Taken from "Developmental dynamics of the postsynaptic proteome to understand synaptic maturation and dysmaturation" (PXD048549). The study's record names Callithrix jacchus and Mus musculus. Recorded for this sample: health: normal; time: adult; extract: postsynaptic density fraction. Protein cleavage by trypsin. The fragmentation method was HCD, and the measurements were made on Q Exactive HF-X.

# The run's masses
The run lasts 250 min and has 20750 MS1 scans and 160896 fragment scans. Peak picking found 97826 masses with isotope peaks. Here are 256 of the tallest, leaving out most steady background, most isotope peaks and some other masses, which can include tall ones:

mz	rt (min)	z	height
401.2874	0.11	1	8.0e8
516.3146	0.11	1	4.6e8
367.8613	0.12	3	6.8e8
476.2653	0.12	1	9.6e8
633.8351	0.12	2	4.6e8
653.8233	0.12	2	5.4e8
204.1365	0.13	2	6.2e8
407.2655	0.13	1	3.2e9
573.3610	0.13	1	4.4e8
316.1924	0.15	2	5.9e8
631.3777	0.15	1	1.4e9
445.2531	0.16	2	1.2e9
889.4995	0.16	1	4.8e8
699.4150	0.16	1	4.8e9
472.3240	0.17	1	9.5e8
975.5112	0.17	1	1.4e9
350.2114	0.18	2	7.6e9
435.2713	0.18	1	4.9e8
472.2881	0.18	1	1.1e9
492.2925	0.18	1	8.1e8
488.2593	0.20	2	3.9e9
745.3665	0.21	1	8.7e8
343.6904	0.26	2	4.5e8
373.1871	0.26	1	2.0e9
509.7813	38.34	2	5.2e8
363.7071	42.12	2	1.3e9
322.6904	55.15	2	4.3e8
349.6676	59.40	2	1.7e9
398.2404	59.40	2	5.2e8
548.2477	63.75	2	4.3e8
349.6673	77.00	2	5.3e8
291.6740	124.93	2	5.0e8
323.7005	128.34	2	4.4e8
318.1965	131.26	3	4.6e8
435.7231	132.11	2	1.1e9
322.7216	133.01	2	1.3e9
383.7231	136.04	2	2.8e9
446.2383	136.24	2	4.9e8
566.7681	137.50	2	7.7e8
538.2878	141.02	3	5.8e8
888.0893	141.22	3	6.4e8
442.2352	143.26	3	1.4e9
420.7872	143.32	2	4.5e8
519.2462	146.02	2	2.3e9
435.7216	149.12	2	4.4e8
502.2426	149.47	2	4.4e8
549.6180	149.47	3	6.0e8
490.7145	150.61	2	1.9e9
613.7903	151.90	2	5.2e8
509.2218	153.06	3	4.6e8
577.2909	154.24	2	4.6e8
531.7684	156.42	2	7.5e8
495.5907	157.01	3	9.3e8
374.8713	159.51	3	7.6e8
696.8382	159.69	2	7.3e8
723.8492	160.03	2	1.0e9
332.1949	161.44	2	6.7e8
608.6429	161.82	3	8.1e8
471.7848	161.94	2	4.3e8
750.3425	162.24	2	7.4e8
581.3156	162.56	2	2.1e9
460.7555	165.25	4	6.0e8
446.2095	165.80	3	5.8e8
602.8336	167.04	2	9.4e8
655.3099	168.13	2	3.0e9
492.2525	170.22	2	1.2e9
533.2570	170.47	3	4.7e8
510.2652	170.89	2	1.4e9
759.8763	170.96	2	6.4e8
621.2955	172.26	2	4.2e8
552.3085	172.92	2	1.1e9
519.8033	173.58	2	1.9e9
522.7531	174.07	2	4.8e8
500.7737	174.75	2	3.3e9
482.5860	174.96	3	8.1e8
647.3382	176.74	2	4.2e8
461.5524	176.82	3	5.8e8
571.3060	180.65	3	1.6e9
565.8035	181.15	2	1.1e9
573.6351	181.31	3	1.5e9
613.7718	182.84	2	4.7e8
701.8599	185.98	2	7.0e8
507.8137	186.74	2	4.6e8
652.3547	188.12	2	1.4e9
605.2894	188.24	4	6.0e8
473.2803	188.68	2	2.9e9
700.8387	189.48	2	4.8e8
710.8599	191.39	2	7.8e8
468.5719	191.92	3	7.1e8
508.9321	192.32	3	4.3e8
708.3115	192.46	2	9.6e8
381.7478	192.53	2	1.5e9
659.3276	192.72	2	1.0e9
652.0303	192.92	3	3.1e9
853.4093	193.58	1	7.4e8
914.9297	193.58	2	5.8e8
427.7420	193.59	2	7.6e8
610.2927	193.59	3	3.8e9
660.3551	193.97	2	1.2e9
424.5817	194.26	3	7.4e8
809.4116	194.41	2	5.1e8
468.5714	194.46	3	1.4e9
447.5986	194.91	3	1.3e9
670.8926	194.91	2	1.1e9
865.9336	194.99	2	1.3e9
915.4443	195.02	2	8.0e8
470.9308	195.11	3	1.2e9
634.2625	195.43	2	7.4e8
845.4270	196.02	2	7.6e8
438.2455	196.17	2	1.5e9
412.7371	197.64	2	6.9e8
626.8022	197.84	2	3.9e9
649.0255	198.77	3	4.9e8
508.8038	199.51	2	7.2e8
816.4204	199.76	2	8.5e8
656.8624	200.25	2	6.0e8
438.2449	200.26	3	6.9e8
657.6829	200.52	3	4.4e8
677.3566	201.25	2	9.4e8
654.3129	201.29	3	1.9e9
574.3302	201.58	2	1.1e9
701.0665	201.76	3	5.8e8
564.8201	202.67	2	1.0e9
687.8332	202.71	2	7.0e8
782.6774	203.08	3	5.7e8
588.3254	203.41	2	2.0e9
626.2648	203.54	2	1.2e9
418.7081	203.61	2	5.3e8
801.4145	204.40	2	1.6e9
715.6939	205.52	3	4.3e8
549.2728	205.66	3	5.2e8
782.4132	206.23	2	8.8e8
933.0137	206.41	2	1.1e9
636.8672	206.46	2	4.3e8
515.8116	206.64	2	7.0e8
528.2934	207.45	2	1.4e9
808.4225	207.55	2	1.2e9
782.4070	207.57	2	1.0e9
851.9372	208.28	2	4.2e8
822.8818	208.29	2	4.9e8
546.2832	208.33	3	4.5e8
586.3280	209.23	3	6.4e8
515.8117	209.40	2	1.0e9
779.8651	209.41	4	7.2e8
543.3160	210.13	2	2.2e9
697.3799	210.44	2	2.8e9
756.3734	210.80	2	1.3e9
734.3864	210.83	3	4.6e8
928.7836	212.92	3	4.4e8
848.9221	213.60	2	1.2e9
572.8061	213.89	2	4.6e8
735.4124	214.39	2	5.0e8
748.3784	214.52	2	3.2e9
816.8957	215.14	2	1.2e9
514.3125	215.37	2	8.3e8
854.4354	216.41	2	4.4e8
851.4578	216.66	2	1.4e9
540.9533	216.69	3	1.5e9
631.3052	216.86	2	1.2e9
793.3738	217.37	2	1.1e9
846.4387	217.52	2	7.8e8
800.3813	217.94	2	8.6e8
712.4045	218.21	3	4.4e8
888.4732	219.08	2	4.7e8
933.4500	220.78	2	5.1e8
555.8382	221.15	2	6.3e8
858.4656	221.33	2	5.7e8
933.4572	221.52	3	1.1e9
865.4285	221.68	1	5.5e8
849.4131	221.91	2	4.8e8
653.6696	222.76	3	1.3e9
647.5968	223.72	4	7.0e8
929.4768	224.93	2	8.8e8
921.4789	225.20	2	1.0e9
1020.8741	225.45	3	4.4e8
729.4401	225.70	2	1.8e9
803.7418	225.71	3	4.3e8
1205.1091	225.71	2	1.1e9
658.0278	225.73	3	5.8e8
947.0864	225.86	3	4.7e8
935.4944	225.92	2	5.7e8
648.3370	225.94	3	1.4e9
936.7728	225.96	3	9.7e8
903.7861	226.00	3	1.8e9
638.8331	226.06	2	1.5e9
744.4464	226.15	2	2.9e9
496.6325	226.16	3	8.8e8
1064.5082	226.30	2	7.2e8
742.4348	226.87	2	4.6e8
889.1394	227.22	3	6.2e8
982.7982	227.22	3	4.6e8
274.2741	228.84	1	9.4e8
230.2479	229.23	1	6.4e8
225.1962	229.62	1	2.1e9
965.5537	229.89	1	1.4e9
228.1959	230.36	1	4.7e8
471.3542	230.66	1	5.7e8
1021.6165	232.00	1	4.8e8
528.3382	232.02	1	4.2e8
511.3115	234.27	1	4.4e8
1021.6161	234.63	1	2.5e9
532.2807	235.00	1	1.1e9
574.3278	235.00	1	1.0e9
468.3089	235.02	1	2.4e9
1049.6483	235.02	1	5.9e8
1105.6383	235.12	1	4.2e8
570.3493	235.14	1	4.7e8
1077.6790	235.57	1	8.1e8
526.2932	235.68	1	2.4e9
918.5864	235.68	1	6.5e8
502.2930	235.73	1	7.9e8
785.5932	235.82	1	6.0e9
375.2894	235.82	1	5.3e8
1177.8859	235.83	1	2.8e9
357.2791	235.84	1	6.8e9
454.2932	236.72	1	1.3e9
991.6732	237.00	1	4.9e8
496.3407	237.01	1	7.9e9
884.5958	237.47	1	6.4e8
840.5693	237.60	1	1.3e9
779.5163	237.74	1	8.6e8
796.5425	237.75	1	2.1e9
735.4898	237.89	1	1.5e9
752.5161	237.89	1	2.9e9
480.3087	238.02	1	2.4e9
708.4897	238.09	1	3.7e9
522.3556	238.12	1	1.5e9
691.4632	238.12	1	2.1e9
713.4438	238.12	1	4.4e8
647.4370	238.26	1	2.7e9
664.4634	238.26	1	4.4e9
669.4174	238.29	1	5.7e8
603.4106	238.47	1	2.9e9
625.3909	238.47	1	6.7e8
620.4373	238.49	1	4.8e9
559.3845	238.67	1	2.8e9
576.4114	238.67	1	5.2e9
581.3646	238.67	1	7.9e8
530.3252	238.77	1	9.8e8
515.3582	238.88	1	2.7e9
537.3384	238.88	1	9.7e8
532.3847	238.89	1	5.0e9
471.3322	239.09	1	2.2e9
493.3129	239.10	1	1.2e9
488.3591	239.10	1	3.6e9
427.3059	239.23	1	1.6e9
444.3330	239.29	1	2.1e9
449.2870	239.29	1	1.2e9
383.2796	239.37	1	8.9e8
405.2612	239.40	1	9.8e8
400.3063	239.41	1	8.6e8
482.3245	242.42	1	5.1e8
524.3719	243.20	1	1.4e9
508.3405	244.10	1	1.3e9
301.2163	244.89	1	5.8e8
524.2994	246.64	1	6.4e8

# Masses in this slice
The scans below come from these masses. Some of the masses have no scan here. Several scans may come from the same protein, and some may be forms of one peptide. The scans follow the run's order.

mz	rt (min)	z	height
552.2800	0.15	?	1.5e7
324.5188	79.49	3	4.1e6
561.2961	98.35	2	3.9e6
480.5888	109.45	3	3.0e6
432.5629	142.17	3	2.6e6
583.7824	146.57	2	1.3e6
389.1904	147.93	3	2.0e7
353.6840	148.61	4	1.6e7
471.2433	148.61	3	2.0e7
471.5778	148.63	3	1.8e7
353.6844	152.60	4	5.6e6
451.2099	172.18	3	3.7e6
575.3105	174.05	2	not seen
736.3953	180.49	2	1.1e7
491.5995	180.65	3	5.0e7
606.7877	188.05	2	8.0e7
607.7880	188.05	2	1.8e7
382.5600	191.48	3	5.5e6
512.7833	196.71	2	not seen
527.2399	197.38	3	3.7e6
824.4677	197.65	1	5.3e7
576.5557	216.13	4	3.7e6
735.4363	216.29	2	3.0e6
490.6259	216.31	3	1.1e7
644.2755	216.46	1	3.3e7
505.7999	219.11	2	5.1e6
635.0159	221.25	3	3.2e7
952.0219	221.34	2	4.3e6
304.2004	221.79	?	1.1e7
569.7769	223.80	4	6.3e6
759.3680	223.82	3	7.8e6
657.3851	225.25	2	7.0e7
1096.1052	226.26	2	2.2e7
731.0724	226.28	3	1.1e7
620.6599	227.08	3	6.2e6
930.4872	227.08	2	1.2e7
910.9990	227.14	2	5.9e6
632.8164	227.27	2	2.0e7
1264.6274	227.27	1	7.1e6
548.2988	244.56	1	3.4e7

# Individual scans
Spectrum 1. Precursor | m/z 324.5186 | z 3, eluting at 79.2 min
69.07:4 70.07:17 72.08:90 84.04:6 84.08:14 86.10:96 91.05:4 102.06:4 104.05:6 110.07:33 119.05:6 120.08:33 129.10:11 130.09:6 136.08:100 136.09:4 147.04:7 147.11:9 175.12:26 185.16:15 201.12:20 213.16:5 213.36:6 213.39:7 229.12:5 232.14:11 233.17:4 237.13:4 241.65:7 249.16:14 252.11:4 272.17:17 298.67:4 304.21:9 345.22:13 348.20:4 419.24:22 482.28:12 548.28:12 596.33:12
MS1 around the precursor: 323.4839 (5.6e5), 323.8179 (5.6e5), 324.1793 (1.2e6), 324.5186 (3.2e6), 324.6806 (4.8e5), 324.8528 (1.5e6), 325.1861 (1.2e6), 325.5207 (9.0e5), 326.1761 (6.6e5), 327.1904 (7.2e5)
Shortlist:
1. YIVNHLGR: very high, 99%
Assignments: V immonium = 72.08 | L/I immonium = 86.10 | H immonium = 110.07 | Y immonium = 136.08 | y1 = 175.12 | internal IV-CO = 185.16 | internal IV = 213.16 | y2 = 232.14 | y4^2 = 241.65 | a2 = 249.16 | internal NH = 252.11 | y5^2 = 298.67 | y3 = 345.22 | y6^2 = 348.20 | y4 = 482.28 | y5 = 596.33

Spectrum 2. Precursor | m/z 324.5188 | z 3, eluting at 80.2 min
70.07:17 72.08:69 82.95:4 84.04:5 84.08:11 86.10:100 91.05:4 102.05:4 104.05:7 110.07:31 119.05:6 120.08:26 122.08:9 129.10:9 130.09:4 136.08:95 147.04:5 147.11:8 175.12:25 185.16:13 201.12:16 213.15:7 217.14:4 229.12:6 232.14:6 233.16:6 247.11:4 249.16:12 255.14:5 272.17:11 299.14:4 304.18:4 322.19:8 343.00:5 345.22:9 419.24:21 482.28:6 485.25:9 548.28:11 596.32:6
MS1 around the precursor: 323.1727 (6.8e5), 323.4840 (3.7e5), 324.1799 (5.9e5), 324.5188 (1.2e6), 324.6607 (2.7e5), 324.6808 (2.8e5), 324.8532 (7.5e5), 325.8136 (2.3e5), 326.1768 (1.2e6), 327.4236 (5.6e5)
The same precursor as scan 1. Shared peaks include that scan's y1, y2, y3, y4 and y5.
Shortlist:
1. YIVNHLGR: very high, 99%
Assignments: V immonium = 72.08 | L/I immonium = 86.10 | H immonium = 110.07 | Y immonium = 136.08 | y1 = 175.12 | y2 = 232.14 | a2 = 249.16 | y3 = 345.22 | y4 = 482.28 | y5 = 596.32

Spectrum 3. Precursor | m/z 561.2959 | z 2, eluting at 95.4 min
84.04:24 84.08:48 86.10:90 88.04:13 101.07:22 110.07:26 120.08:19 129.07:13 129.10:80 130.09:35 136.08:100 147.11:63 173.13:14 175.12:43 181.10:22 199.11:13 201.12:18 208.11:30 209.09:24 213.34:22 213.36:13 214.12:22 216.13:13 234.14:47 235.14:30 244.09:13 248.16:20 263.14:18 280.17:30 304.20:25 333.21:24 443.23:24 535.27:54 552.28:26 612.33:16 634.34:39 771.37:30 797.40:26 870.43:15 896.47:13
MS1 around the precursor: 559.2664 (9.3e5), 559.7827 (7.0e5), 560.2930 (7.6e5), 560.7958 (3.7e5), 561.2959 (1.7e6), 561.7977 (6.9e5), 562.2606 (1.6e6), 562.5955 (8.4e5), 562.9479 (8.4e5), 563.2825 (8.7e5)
Shortlist:
1. QPVYVSDVSK: very high, 99%
Assignments: Q-NH3 immonium = 84.04 | K-NH3 immonium = 84.08 | D immonium = 88.04 | a1 = 101.07 | y1-H2O = 129.10 | y1-NH3 = 130.09 | Y immonium = 136.08 | y1 = 147.11 | b2-H2O = 208.11 | b2-NH3 = 209.09 | y2-H2O = 216.13 | y2 = 234.14 | internal VY-CO = 235.14 | internal VY = 263.14 | y3 = 333.21 | y5 = 535.27 | p-H2O^2 = 552.28 | y6 = 634.34 | b7-H2O = 771.37 | y7 = 797.40 | b8-H2O = 870.43 | y8 = 896.47

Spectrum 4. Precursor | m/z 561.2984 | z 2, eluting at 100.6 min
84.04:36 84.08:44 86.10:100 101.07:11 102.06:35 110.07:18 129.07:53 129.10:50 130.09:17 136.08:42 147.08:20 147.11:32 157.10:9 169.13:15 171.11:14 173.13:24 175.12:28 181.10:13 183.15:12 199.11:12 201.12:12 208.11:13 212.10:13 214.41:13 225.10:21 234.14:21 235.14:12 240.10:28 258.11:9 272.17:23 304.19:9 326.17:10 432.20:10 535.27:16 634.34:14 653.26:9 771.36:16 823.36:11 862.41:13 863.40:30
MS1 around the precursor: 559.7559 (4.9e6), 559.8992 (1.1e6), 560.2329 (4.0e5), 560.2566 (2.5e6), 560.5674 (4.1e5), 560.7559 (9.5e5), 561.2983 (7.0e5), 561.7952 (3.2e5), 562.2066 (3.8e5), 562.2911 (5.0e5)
The same precursor as scan 3, but 5 min later. The peaks in common include scan 3's y1, y2, y5 and y6.
Shortlist:
1. QPVYVSDVSK: high, 90%
Assignments: Q-NH3 immonium = 84.04 | K-NH3 immonium = 84.08 | a1 = 101.07 | y1-H2O = 129.10 | y1-NH3 = 130.09 | Y immonium = 136.08 | y1 = 147.11 | b2-H2O = 208.11 | y2 = 234.14 | y5 = 535.27 | y6 = 634.34 | b7-H2O = 771.36

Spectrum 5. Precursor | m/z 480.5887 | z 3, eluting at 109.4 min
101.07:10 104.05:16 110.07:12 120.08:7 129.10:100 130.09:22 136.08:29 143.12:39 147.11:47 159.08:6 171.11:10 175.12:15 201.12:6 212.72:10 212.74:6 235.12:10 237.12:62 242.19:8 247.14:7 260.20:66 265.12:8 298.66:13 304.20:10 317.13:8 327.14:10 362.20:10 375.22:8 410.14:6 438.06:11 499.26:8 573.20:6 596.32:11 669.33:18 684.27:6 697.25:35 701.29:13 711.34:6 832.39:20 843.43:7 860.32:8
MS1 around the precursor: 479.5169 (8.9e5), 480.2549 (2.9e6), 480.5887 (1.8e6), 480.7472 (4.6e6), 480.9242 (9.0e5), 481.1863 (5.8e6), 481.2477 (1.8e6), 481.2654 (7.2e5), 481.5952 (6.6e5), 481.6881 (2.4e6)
Shortlist:
1. GIMNAIKDPHASGK at M+1: high, 90%
Assignments: M immonium = 104.05 | H immonium = 110.07 | y1-H2O = 129.10 | y1-NH3 = 130.09 | a2 = 143.12 | y1 = 147.11 | b2 = 171.11 | y6^2 = 298.66 | internal MNA = 317.13 | y4 = 362.20 | y5 = 499.26 | y7 = 711.34 | b8 = 843.43

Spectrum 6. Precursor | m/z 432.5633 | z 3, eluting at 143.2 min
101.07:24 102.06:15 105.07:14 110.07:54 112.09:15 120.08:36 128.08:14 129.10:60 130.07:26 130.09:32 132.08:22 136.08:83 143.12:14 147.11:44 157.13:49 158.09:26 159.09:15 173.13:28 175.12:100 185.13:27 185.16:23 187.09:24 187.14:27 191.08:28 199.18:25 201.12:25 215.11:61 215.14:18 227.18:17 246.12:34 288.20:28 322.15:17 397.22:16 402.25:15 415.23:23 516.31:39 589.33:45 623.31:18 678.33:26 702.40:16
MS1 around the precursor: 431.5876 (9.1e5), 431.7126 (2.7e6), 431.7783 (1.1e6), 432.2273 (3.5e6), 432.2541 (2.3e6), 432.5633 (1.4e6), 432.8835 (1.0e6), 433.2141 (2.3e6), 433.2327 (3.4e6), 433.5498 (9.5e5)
Shortlist: no confident match

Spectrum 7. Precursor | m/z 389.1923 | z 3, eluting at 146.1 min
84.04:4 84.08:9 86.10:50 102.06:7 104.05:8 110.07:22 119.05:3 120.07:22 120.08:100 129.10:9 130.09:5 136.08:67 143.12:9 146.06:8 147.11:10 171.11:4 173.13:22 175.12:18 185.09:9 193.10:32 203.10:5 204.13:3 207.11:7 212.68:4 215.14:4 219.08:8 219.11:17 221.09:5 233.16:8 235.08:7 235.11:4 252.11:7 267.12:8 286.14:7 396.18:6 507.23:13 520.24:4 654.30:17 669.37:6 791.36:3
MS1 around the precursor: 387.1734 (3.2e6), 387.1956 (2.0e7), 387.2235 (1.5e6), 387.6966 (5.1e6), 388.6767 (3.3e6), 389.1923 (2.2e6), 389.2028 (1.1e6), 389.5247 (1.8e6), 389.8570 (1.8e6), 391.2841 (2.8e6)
Shortlist:
1. FLNHFSNMR: very high, 99%
Assignments: L/I immonium = 86.10 | M immonium = 104.05 | H immonium = 110.07 | F immonium = 120.08 | y1 = 175.12 | internal FS-CO = 207.11 | a2 = 233.16 | internal FS = 235.11 | internal NH = 252.11 | y6^2 = 396.18 | y4 = 507.23 | y5 = 654.30 | y6 = 791.36

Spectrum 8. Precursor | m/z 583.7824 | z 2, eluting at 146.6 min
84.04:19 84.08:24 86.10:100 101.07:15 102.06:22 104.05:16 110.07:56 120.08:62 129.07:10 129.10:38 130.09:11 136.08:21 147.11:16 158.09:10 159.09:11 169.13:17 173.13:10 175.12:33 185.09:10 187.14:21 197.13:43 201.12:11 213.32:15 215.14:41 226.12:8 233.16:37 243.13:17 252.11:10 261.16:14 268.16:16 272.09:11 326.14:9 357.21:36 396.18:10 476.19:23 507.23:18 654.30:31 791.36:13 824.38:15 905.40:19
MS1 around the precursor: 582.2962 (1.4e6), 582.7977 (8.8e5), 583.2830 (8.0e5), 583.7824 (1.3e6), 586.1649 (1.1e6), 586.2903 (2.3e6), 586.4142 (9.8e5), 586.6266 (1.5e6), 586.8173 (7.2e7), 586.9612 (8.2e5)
Shortlist:
1. FLNHFSNMR at M+1: very high, 99%
Assignments: L/I immonium = 86.10 | M immonium = 104.05 | H immonium = 110.07 | F immonium = 120.08 | y1-NH3 = 158.09 | y1 = 175.12 | a2 = 233.16 | internal NH = 252.11 | b2 = 261.16 | y6^2 = 396.18 | y4 = 507.23 | y5 = 654.30 | y6 = 791.36 | y7 = 905.40

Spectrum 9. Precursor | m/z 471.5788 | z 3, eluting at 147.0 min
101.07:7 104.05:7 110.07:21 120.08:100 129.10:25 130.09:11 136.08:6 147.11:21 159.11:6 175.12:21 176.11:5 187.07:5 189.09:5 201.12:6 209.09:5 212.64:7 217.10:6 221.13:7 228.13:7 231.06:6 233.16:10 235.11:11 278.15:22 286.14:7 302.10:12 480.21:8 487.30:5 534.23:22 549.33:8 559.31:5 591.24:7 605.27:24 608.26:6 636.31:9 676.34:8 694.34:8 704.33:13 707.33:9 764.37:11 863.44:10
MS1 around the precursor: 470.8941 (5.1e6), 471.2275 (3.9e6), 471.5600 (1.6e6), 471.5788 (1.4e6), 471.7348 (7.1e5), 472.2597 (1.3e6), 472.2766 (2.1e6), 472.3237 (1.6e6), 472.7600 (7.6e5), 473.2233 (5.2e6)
Shortlist:
1. FIHVSHLNADMK at M+1: low, 60%
Assignments: M immonium = 104.05 | H immonium = 110.07 | F immonium = 120.08 | y1-H2O = 129.10 | y1-NH3 = 130.09 | y1 = 147.11 | a2 = 233.16 | y2 = 278.15

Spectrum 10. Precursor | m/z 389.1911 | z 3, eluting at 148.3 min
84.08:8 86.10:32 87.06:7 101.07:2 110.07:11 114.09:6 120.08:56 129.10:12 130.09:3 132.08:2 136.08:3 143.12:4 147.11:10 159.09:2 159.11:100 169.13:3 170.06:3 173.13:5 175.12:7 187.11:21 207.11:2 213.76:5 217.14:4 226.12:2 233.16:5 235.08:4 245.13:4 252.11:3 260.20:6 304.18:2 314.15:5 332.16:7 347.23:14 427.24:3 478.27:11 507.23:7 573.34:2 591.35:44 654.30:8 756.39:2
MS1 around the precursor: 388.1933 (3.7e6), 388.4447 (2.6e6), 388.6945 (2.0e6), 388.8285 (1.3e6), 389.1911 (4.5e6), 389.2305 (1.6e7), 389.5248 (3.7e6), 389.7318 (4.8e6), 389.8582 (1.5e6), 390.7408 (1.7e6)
The same precursor as scan 7, but 2 min later. The peaks in common include scan 7's y1, y4 and y5.
Shortlist:
1. FLNHFSNMR: high, 90%
Assignments: L/I immonium = 86.10 | N immonium = 87.06 | H immonium = 110.07 | F immonium = 120.08 | y1 = 175.12 | a2 = 233.16 | y4 = 507.23 | y5 = 654.30

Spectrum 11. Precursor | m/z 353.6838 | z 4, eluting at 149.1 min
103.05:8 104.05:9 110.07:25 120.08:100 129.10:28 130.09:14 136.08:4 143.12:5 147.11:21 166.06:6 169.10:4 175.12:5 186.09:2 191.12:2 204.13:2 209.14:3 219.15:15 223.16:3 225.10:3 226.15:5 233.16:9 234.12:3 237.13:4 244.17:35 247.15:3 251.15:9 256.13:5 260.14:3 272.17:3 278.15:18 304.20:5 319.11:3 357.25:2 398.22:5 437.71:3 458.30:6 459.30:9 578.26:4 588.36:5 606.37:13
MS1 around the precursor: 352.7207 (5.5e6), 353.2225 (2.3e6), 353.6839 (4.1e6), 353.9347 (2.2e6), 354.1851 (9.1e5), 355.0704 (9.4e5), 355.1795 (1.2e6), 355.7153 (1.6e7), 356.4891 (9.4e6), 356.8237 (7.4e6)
Shortlist:
1. FIHVSHLNADMK: high, 90%
Assignments: M immonium = 104.05 | H immonium = 110.07 | F immonium = 120.08 | y1-H2O = 129.10 | y1-NH3 = 130.09 | y1 = 147.11 | internal NA = 186.09 | internal HV-CO = 209.14 | internal IH-CO = 223.16 | internal SH = 225.10 | a2 = 233.16 | internal HV = 237.13 | internal IH = 251.15 | y2-H2O = 260.14 | y2 = 278.15 | b3 = 398.22 | y5 = 578.26

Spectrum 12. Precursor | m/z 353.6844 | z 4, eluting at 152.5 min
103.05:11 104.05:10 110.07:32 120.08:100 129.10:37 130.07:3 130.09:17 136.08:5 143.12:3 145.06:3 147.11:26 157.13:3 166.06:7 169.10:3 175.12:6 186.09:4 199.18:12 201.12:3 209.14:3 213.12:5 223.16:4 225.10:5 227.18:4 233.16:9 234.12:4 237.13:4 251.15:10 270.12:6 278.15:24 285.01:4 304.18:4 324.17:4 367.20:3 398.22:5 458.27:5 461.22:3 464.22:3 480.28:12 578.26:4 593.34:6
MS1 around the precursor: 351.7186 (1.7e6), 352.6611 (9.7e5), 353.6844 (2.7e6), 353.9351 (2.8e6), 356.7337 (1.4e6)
The same precursor as scan 11, but 3 min later. The peaks in common include that scan's b3, y1, y2 and y5.
Shortlist:
1. FIHVSHLNADMK: high, 90%
Assignments: M immonium = 104.05 | H immonium = 110.07 | F immonium = 120.08 | y1-H2O = 129.10 | y1-NH3 = 130.09 | y1 = 147.11 | internal NA = 186.09 | internal HV-CO = 209.14 | internal IH-CO = 223.16 | internal SH = 225.10 | a2 = 233.16 | internal HV = 237.13 | internal IH = 251.15 | y2 = 278.15 | internal HVS = 324.17 | b3 = 398.22 | internal HVSH = 461.22 | y4 = 464.22 | y5 = 578.26

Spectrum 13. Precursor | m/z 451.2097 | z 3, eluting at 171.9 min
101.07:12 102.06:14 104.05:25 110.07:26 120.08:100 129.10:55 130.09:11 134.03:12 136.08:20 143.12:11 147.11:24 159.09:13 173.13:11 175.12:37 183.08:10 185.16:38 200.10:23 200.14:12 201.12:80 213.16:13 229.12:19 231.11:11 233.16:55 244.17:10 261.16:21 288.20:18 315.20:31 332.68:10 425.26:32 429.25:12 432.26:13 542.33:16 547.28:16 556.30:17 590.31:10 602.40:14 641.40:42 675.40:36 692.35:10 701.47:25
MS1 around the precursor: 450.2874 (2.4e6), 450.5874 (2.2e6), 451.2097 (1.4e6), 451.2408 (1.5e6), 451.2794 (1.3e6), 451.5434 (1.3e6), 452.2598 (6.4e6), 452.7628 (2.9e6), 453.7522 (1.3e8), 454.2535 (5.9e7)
Shortlist:
1. C[Carboxymethyl]DKYDIMHLR: moderate, 65%
Assignments: M immonium = 104.05 | H immonium = 110.07 | a1 = 134.03 | Y immonium = 136.08 | y1 = 175.12 | y2 = 288.20 | y3 = 425.26 | y4 = 556.30

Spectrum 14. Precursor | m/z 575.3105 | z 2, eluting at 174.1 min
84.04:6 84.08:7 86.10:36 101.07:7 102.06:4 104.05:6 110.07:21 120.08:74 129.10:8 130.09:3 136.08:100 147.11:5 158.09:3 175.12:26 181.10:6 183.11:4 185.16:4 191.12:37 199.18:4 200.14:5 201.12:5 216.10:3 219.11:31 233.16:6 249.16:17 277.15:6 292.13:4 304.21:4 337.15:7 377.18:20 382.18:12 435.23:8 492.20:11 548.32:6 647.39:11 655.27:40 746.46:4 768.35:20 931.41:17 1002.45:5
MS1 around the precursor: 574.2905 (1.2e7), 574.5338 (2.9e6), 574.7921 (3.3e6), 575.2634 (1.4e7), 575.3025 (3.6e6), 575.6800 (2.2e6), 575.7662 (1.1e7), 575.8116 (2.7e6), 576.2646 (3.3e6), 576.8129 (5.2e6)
Shortlist:
1. MGSQVVIPYR: very high, 99%
Assignments: Q-NH3 immonium = 84.04 | L/I immonium = 86.10 | Q immonium = 101.07 | M immonium = 104.05 | Y immonium = 136.08 | y1-NH3 = 158.09 | y1 = 175.12 | y3 = 435.23 | y4 = 548.32 | y5 = 647.39 | y6 = 746.46
Likely interfering peptide: FAYLYDSDR, 2+, precursor 575.27. Ions: b2 = 219.11 | y3 = 377.18 | b3 = 382.18 | y4 = 492.20 | y5 = 655.27 | y6 = 768.35 | y7 = 931.41 | y8 = 1002.45

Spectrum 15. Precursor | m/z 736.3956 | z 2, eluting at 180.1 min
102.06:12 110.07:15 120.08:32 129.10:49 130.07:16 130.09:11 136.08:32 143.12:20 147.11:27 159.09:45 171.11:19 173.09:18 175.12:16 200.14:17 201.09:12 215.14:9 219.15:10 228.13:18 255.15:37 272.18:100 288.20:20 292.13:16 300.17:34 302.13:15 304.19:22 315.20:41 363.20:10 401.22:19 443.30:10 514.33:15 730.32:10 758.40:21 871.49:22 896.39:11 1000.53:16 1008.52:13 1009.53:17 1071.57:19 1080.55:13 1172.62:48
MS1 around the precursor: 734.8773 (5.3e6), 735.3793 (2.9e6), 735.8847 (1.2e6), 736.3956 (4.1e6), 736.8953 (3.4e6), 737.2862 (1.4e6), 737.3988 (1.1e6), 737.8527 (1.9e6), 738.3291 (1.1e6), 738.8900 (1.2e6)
Shortlist:
1. WLTAEIEDAKPAK: very high, 99%
Assignments: E immonium = 102.06 | y1-H2O = 129.10 | y1-NH3 = 130.09 | y1 = 147.11 | W immonium = 159.09 | internal TA = 173.09 | internal AE = 201.09 | internal LT = 215.14 | a2 = 272.18 | b2 = 300.17 | internal TAE = 302.13 | y3 = 315.20 | b3 = 401.22 | y4 = 443.30 | y5 = 514.33 | y7 = 758.40 | y8 = 871.49 | y9 = 1000.53 | y10 = 1071.57 | y11 = 1172.62

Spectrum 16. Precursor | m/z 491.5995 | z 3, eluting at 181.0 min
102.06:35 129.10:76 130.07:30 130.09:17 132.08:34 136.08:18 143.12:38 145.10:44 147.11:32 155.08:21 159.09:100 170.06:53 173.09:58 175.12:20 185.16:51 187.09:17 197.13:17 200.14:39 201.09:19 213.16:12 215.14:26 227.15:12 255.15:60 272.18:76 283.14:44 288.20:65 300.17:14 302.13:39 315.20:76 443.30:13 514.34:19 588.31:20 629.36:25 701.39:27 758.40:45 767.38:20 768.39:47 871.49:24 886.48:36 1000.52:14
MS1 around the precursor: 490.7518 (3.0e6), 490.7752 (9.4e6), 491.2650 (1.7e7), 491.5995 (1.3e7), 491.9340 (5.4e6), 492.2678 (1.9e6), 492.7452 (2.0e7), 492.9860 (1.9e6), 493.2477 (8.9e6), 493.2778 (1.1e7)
Shortlist:
1. WLTAEIEDAKPAK at M+1: very high, 99%
Assignments: E immonium = 102.06 | y1-H2O = 129.10 | y1-NH3 = 130.09 | y1 = 147.11 | W immonium = 159.09 | a2 = 272.18 | b2 = 300.17 | internal TAE = 302.13 | y3 = 315.20 | y4 = 443.30 | y5 = 514.34 | y6 = 629.36 | y7 = 758.40 | y8 = 871.49 | y9 = 1000.52

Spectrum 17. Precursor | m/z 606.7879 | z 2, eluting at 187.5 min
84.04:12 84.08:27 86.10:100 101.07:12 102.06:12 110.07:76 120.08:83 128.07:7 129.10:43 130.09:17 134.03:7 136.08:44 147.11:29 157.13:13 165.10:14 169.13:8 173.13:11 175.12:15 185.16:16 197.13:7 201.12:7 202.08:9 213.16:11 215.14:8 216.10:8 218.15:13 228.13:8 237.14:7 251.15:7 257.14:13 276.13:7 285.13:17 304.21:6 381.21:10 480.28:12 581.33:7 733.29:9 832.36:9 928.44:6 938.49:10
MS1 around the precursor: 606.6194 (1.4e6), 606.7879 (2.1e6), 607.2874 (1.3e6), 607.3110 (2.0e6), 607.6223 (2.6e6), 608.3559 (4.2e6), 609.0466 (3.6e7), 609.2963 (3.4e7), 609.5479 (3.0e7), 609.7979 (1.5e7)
Shortlist:
1. HFDFADVYAK: very high, 99%
Assignments: K-NH3 immonium = 84.08 | H immonium = 110.07 | F immonium = 120.08 | y1-H2O = 129.10 | y1-NH3 = 130.09 | Y immonium = 136.08 | y1 = 147.11 | y2-NH3 = 201.12 | y2 = 218.15 | a2 = 257.14 | b2 = 285.13 | y3 = 381.21 | y4 = 480.28 | b6 = 733.29 | b7 = 832.36 | y8 = 928.44

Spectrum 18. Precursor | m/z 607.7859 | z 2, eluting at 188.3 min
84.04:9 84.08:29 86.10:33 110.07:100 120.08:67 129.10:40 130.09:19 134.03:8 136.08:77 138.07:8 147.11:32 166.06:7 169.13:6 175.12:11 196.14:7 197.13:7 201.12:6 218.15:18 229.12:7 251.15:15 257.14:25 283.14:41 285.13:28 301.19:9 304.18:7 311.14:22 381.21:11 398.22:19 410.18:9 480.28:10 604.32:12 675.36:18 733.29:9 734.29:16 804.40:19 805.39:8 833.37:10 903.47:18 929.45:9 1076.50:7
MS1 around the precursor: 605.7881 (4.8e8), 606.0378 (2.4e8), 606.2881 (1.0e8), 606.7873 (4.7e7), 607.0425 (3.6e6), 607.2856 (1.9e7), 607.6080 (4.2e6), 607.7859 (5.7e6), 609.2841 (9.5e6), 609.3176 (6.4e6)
Shortlist:
1. HFDFADVYAK at M+2: high, 90%
Assignments: K-NH3 immonium = 84.08 | H immonium = 110.07 | F immonium = 120.08 | y1-H2O = 129.10 | y1-NH3 = 130.09 | Y immonium = 136.08 | y1 = 147.11 | y2-NH3 = 201.12 | y2 = 218.15 | a2 = 257.14 | b2 = 285.13 | y3 = 381.21 | y4 = 480.28 | b6 = 733.29 | b6 iso1 = 734.29

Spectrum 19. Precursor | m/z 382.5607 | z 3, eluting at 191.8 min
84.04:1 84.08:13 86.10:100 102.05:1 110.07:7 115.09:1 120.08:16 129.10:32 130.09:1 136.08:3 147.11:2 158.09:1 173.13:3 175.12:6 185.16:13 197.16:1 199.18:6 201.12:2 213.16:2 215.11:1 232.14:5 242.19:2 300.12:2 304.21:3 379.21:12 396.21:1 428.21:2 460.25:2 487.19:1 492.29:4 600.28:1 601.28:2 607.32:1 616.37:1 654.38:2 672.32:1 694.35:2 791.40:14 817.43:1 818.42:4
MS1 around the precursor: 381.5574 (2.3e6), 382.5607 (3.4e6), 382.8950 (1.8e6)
Shortlist:
1. IIKPSDIFGR: very high, 99%
Assignments: K-NH3 immonium = 84.08 | L/I immonium = 86.10 | F immonium = 120.08 | y1-NH3 = 158.09 | y1 = 175.12 | a2 = 199.18 | y2-NH3 = 215.11 | y2 = 232.14 | internal IK = 242.19 | internal PSD = 300.12 | y3 = 379.21 | y7^2 = 396.21 | internal KPSD = 428.21 | y8^2 = 460.25 | y4 = 492.29 | y5 = 607.32 | b6 = 654.38 | y6 = 694.35 | y7 = 791.40

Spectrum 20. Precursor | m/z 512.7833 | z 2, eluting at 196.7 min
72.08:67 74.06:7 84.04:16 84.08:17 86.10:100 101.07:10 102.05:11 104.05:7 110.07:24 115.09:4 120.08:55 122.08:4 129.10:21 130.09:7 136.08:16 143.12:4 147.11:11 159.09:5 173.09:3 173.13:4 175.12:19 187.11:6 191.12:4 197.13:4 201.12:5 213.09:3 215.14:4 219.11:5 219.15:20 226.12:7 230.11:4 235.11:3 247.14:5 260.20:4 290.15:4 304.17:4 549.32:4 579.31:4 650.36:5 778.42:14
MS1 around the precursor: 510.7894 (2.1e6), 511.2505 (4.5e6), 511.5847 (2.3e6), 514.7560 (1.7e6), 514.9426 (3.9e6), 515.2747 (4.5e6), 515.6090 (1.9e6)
Shortlist:
1. VFGATGFLGR: low, 60%
Assignments: V immonium = 72.08 | T immonium = 74.06 | L/I immonium = 86.10 | F immonium = 120.08 | internal AT = 173.09 | y1 = 175.12 | a2 = 219.15 | internal GAT = 230.11 | b2 = 247.14 | b3 = 304.17 | y5 = 549.32 | y6 = 650.36 | y8 = 778.42

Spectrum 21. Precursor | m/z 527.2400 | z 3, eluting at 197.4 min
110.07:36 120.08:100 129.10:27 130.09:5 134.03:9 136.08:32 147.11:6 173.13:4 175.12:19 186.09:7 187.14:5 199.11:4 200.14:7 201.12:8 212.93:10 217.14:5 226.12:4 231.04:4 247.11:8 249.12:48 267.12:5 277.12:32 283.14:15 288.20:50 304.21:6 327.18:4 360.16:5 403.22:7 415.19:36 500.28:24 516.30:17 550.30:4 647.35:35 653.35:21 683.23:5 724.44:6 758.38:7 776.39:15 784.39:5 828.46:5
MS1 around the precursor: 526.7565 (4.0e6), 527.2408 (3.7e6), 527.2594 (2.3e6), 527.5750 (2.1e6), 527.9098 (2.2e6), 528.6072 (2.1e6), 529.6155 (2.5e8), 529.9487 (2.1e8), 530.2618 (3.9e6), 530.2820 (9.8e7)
Shortlist:
1. C[Carboxymethyl]DKYDIMHLRPM: high, 85%
Assignments: H immonium = 110.07 | a1 = 134.03 | Y immonium = 136.08 | y2 = 247.11 | y5^2 = 327.18 | internal DIM = 360.16 | y4 = 516.30 | y5 = 653.35 | b5 = 683.23 | y6 = 784.39

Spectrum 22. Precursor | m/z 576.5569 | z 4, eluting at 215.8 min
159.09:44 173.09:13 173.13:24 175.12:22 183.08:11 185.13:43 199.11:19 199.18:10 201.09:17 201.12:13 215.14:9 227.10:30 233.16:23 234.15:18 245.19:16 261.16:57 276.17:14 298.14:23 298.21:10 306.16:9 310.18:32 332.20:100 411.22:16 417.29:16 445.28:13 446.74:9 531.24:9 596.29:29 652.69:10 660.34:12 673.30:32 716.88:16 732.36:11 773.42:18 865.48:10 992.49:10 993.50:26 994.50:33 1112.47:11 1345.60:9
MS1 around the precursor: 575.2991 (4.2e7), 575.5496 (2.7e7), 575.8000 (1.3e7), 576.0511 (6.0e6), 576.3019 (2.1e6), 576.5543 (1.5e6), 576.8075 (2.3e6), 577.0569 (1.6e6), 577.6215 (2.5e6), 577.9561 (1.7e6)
Shortlist:
1. EAFPEAIIIKPSDIFGREDR: high, 90%
Assignments: a2 = 173.09 | y1 = 175.12 | b2-H2O = 183.08 | b2 = 201.09 | y7^2 = 446.74 | y10^2 = 596.29 | y17^3 = 652.69 | y11^2 = 660.34 | y12^2 = 716.88 | y13^2 = 773.42 | y15^2 = 865.48

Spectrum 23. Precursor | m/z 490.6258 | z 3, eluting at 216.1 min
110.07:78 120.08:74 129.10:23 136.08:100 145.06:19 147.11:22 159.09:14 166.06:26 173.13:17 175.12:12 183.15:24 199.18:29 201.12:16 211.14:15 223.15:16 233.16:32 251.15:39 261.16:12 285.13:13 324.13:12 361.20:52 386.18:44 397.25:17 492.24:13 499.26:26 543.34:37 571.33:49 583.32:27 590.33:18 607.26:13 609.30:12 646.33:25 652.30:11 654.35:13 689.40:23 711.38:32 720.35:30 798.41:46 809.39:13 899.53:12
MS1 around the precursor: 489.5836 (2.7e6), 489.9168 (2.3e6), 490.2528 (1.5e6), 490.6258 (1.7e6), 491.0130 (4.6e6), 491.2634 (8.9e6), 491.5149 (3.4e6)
Shortlist:
1. RFGPIPLVSLGWK: high, 90%
Assignments: F immonium = 120.08 | y1-H2O = 129.10 | y1 = 147.11 | W immonium = 159.09 | b3 = 361.20 | a5 = 543.34 | b5 = 571.33 | y5 = 590.33 | y6 = 689.40 | y8 = 899.53

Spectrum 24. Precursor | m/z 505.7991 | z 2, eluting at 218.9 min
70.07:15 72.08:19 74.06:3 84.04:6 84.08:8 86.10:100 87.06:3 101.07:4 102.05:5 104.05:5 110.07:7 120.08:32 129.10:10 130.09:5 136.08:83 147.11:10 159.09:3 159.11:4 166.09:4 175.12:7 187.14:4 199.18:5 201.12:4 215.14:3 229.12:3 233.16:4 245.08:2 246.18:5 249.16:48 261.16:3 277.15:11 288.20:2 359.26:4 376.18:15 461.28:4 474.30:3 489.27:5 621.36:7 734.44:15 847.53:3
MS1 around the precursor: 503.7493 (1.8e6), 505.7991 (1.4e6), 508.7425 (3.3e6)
Shortlist:
1. YLLFDLVK: very high, 99%
Assignments: V immonium = 72.08 | K-NH3 immonium = 84.08 | L/I immonium = 86.10 | F immonium = 120.08 | y1-H2O = 129.10 | y1-NH3 = 130.09 | Y immonium = 136.08 | y1 = 147.11 | internal DL-CO = 201.12 | internal DL = 229.12 | internal LF-CO = 233.16 | y2 = 246.18 | a2 = 249.16 | internal LF = 261.16 | b2 = 277.15 | y3 = 359.26 | internal LFD = 376.18 | y4 = 474.30 | internal LLFD = 489.27 | y5 = 621.36 | y6 = 734.44 | y7 = 847.53

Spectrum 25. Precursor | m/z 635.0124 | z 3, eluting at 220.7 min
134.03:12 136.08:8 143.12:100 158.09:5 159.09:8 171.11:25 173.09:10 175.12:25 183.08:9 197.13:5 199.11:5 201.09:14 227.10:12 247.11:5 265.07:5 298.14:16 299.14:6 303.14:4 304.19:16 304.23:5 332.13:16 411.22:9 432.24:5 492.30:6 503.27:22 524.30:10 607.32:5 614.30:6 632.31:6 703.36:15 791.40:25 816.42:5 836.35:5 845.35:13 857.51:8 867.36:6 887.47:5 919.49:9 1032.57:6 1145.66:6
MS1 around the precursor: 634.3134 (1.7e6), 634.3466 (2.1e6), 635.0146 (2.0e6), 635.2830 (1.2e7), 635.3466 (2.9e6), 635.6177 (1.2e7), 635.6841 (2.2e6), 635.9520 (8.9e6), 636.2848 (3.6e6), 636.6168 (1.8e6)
Compared with scan 19, the neutral mass is about 757.36 Da heavier. Shared peaks include that scan's y1, y4, y5 and y7.
Shortlist:
1. EAFPEAIIIKPSDIFGR: high, 90%
Assignments: y1-NH3 = 158.09 | a2 = 173.09 | y1 = 175.12 | b2-H2O = 183.08 | b2 = 201.09 | internal PEA = 298.14 | internal PEAI = 411.22 | y4 = 492.30 | internal PEAII = 524.30 | y5 = 607.32 | y7 = 791.40 | y8 = 919.49 | y9 = 1032.57 | y10 = 1145.66

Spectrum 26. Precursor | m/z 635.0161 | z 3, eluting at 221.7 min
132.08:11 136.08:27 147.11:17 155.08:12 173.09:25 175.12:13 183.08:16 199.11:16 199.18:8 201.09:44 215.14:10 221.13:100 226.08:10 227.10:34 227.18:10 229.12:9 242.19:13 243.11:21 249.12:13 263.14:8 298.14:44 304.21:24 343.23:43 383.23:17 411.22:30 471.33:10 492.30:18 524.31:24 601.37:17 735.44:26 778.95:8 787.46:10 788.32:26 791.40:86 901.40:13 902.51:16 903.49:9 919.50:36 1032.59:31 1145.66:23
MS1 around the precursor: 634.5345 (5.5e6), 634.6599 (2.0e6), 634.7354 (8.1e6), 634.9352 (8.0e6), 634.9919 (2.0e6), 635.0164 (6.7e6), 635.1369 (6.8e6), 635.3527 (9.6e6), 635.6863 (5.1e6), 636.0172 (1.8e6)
Same precursor as scan 25. Recurring here: that scan's b2, y1, y4, y7, y8, y9 and y10.
Shortlist:
1. EAFPEAIIIKPSDIFGR: high, 90%
Assignments: a2 = 173.09 | y1 = 175.12 | b2-H2O = 183.08 | b2 = 201.09 | internal PEA = 298.14 | internal PEAI = 411.22 | y4 = 492.30 | internal PEAII = 524.31 | y7 = 791.40 | y8 = 919.50 | y9 = 1032.59 | y10 = 1145.66

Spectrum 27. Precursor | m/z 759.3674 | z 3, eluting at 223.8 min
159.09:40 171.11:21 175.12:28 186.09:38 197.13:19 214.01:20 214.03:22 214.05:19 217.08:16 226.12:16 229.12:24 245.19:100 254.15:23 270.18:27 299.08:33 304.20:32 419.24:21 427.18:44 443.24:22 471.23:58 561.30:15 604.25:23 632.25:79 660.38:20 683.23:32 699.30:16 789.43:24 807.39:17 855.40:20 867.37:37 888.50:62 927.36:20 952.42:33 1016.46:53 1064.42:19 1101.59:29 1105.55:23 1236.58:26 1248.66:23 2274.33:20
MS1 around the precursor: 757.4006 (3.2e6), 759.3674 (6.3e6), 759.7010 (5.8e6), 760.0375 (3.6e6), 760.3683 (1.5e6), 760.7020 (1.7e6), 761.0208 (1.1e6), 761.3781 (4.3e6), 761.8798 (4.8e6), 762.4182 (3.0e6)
Shortlist:
1. C[Carboxymethyl]DKYDIMHLRPMGDLGQLL: high, 90%
Assignments: y2 = 245.19 | b5 = 683.23 | b14^2 = 867.37 | b7 = 927.36 | b16^2 = 952.42 | b17^2 = 1016.46 | b8 = 1064.42

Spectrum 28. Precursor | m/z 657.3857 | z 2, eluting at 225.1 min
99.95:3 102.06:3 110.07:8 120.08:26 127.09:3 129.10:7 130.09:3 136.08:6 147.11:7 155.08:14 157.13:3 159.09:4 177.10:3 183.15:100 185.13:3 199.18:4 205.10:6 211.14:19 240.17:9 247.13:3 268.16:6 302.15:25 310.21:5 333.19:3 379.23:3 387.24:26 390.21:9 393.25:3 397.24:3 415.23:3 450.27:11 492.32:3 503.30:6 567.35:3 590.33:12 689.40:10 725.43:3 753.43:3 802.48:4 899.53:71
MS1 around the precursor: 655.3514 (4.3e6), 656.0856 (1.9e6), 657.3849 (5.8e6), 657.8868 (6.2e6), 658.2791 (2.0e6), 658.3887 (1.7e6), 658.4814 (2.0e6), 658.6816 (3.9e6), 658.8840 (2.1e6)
Against scan 23, the neutral mass is about 156.10 Da lighter. Shared peaks include scan 23's y1, y5, y6 and y8. Shifted by that mass: that scan's b3 to 205.10 (b2 here), b5 to 415.23 (b4 here).
Shortlist:
1. FGPIPLVSLGWK: very high, 99%
Assignments: F immonium = 120.08 | internal GP-CO = 127.09 | y1-H2O = 129.10 | y1-NH3 = 130.09 | y1 = 147.11 | internal GP = 155.08 | W immonium = 159.09 | a2 = 177.10 | internal PI-CO = 183.15 | b2 = 205.10 | internal PI = 211.14 | internal GPI = 268.16 | b3 = 302.15 | internal PLV = 310.21 | y2 = 333.19 | a4 = 387.24 | y3 = 390.21 | internal PLVS = 397.24 | b4 = 415.23 | y8^2 = 450.27 | y4 = 503.30 | internal PLVSLG = 567.35 | y5 = 590.33 | y6 = 689.40 | y7 = 802.48 | y8 = 899.53

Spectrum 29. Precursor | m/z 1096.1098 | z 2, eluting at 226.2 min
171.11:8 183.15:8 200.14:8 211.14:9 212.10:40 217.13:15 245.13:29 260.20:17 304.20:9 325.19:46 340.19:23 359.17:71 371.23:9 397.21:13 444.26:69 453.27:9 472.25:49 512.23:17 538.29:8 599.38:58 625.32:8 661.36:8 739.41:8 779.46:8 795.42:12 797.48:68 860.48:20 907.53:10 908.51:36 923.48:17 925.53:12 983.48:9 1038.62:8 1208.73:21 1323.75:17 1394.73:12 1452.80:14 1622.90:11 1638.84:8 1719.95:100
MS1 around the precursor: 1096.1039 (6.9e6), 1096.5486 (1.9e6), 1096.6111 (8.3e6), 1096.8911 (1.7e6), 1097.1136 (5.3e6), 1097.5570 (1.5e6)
Shortlist:
1. FPNLPGLEDLGIQPTPLELK: very high, 99%
Assignments: internal GL = 171.11 | internal LP-CO = 183.15 | internal LP = 211.14 | internal PN = 212.10 | a2 = 217.13 | b2 = 245.13 | y2 = 260.20 | internal PNL = 325.19 | internal PLE = 340.19 | b3 = 359.17 | y3-H2O = 371.23 | internal PGLE = 397.21 | a4 = 444.26 | internal PLEL = 453.27 | b4 = 472.25 | internal PGLED = 512.23 | internal PTPLE = 538.29 | y5 = 599.38 | internal PGLEDL = 625.32 | b7 = 739.41 | y7-H2O = 779.46 | y7 = 797.48 | y16^2 = 860.48 | y8-H2O = 907.53 | y8-NH3 = 908.51 | y8 = 925.53 | b9 = 983.48 | y9 = 1038.62 | y11 = 1208.73 | y12 = 1323.75 | b13 = 1394.73 | y13 = 1452.80 | y15 = 1622.90 | y16 = 1719.95

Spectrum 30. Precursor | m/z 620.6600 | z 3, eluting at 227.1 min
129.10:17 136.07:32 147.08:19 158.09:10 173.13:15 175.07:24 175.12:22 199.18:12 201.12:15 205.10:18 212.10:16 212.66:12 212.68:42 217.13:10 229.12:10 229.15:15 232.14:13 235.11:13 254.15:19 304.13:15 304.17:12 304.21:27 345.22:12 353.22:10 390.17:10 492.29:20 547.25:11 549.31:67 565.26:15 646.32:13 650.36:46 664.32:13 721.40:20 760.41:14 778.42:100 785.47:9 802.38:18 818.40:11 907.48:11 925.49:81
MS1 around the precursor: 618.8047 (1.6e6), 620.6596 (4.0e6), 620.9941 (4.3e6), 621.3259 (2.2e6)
Shortlist:
1. SSFSGVVATVFGATGFLGR: very high, 99%
Assignments: a2 = 147.08 | y1-NH3 = 158.09 | internal TV-CO = 173.13 | b2 = 175.07 | y1 = 175.12 | internal TV = 201.12 | internal FG = 205.10 | y2 = 232.14 | internal SF = 235.11 | b3-H2O = 304.13 | y3 = 345.22 | y4 = 492.29 | b6-H2O = 547.25 | y5 = 549.31 | b6 = 565.26 | b7-H2O = 646.32 | y6 = 650.36 | y7 = 721.40 | y8-H2O = 760.41 | y8 = 778.42 | b9-H2O = 818.40 | y9-H2O = 907.48 | y9 = 925.49

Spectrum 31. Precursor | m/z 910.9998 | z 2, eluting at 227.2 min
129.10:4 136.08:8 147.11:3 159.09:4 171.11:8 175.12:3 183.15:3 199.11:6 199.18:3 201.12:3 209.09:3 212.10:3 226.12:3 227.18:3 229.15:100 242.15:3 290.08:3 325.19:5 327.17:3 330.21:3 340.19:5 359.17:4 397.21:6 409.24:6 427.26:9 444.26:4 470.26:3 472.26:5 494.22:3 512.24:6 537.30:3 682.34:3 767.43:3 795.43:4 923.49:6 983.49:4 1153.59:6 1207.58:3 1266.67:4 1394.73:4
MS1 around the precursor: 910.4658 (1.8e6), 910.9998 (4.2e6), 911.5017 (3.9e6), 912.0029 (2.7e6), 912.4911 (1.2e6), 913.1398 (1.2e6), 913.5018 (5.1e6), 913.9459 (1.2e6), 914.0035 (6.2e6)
Against scan 29, the neutral mass is about 370.22 Da lighter. The peaks in common include scan 29's b3, b4, b9 and b13. Shifted by that mass: scan 29's y5 to 229.15 (y2 here), y7 to 427.26 (y4 here).
Shortlist:
1. FPNLPGLEDLGIQPTPL: high, 90%
Assignments: internal GL = 171.11 | internal PT = 199.11 | internal PN = 212.10 | internal QP = 226.12 | y2 = 229.15 | internal IQ = 242.15 | internal PNL = 325.19 | internal QPT = 327.17 | y3 = 330.21 | b3 = 359.17 | internal PGLE = 397.21 | y4-H2O = 409.24 | y4 = 427.26 | a4 = 444.26 | b4 = 472.26 | internal PGLED = 512.24 | y5-H2O = 537.30 | b9 = 983.49 | b11 = 1153.59 | b12 = 1266.67 | b13 = 1394.73

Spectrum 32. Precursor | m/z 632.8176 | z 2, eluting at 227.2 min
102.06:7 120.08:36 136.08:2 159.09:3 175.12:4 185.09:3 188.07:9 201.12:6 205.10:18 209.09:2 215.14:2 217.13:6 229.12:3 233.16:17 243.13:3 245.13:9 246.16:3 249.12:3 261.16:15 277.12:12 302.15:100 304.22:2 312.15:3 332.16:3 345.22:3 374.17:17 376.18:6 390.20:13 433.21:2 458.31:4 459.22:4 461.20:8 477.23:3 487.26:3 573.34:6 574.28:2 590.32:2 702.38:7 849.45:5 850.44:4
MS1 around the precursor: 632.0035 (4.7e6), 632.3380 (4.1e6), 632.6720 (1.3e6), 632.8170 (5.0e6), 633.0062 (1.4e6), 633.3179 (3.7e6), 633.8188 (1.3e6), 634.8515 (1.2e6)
Shortlist:
1. IFEISPFEPW: very high, 98%
Assignments: E immonium = 102.06 | F immonium = 120.08 | W immonium = 159.09 | internal SP = 185.09 | internal IS = 201.12 | y1 = 205.10 | internal EI-CO = 215.14 | internal PF-CO = 217.13 | a2 = 233.16 | internal EI = 243.13 | internal PF = 245.13 | internal FE-CO = 249.12 | b2 = 261.16 | internal FE = 277.12 | y2 = 302.15 | internal SPF = 332.16 | internal PFE = 374.17 | b3 = 390.20 | internal SPFE = 461.20 | internal FEIS = 477.23 | b5 = 590.32

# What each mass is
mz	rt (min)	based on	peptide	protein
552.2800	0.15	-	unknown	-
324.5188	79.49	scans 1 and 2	YIVNHLGR	NDUFA9
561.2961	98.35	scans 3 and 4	QPVYVSDVSK	NDUFA9
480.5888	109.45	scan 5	GIMNAIKDPHASGK at M+1	NDUFA9
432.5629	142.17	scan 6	unknown	-
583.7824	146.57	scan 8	FLNHFSNMR at M+1	NDUFA9
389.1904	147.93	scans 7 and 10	FLNHFSNMR	NDUFA9
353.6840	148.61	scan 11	FIHVSHLNADMK	NDUFA9
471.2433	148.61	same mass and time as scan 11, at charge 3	FIHVSHLNADMK	NDUFA9
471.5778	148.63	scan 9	FIHVSHLNADMK at M+1 (uncertain)	NDUFA9, if the peptide is right
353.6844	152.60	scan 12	FIHVSHLNADMK	NDUFA9
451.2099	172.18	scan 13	C[Carboxymethyl]DKYDIMHLR (uncertain)	NDUFA9, if the peptide is right
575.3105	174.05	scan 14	MGSQVVIPYR	NDUFA9
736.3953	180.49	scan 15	WLTAEIEDAKPAK	NDUFA9
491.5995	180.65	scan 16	WLTAEIEDAKPAK at M+1	NDUFA9
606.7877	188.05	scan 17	HFDFADVYAK	NDUFA9
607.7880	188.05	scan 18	HFDFADVYAK at M+2	NDUFA9
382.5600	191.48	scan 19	IIKPSDIFGR	NDUFA9
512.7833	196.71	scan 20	VFGATGFLGR (uncertain)	NDUFA9, if the peptide is right
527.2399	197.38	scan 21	C[Carboxymethyl]DKYDIMHLRPM	NDUFA9
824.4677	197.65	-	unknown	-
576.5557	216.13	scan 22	EAFPEAIIIKPSDIFGREDR	NDUFA9
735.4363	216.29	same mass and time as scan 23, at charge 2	RFGPIPLVSLGWK	NDUFA9
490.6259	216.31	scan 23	RFGPIPLVSLGWK	NDUFA9
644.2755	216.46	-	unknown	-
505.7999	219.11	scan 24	YLLFDLVK	NDUFA9
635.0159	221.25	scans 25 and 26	EAFPEAIIIKPSDIFGR	NDUFA9
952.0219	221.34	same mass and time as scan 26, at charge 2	EAFPEAIIIKPSDIFGR	NDUFA9
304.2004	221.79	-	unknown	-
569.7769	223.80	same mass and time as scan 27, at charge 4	C[Carboxymethyl]DKYDIMHLRPMGDLGQLL	NDUFA9
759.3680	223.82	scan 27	C[Carboxymethyl]DKYDIMHLRPMGDLGQLL	NDUFA9
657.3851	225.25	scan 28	FGPIPLVSLGWK	NDUFA9
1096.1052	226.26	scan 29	FPNLPGLEDLGIQPTPLELK	NDUFA9
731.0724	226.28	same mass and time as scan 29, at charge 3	FPNLPGLEDLGIQPTPLELK	NDUFA9
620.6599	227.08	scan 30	SSFSGVVATVFGATGFLGR	NDUFA9
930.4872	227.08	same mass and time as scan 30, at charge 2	SSFSGVVATVFGATGFLGR	NDUFA9
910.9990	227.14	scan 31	FPNLPGLEDLGIQPTPL	NDUFA9
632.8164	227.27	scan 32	IFEISPFEPW	NDUFA9
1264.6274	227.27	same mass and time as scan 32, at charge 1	IFEISPFEPW	NDUFA9
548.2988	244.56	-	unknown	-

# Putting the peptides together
- Scans 1, 2, 3, 4, 5, 7, 8, 10, 11, 12, 14, 15, 16, 17, 18, 19, 21, 22, 23, 24, 25, 26, 27, 28, 29, 30, 31 and 32: 20 peptides of NADH dehydrogenase [ubiquinone] 1 alpha subcomplex subunit 9, mitochondrial (NDUFA9, F7B597). These scans cover residues 49-104, 138-147, 164-175, 193-234, 238-261, 271-278, 304-313, 329-348 and 361-373 of its 377 residues. Scans 9, 13 and 20 may belong here too.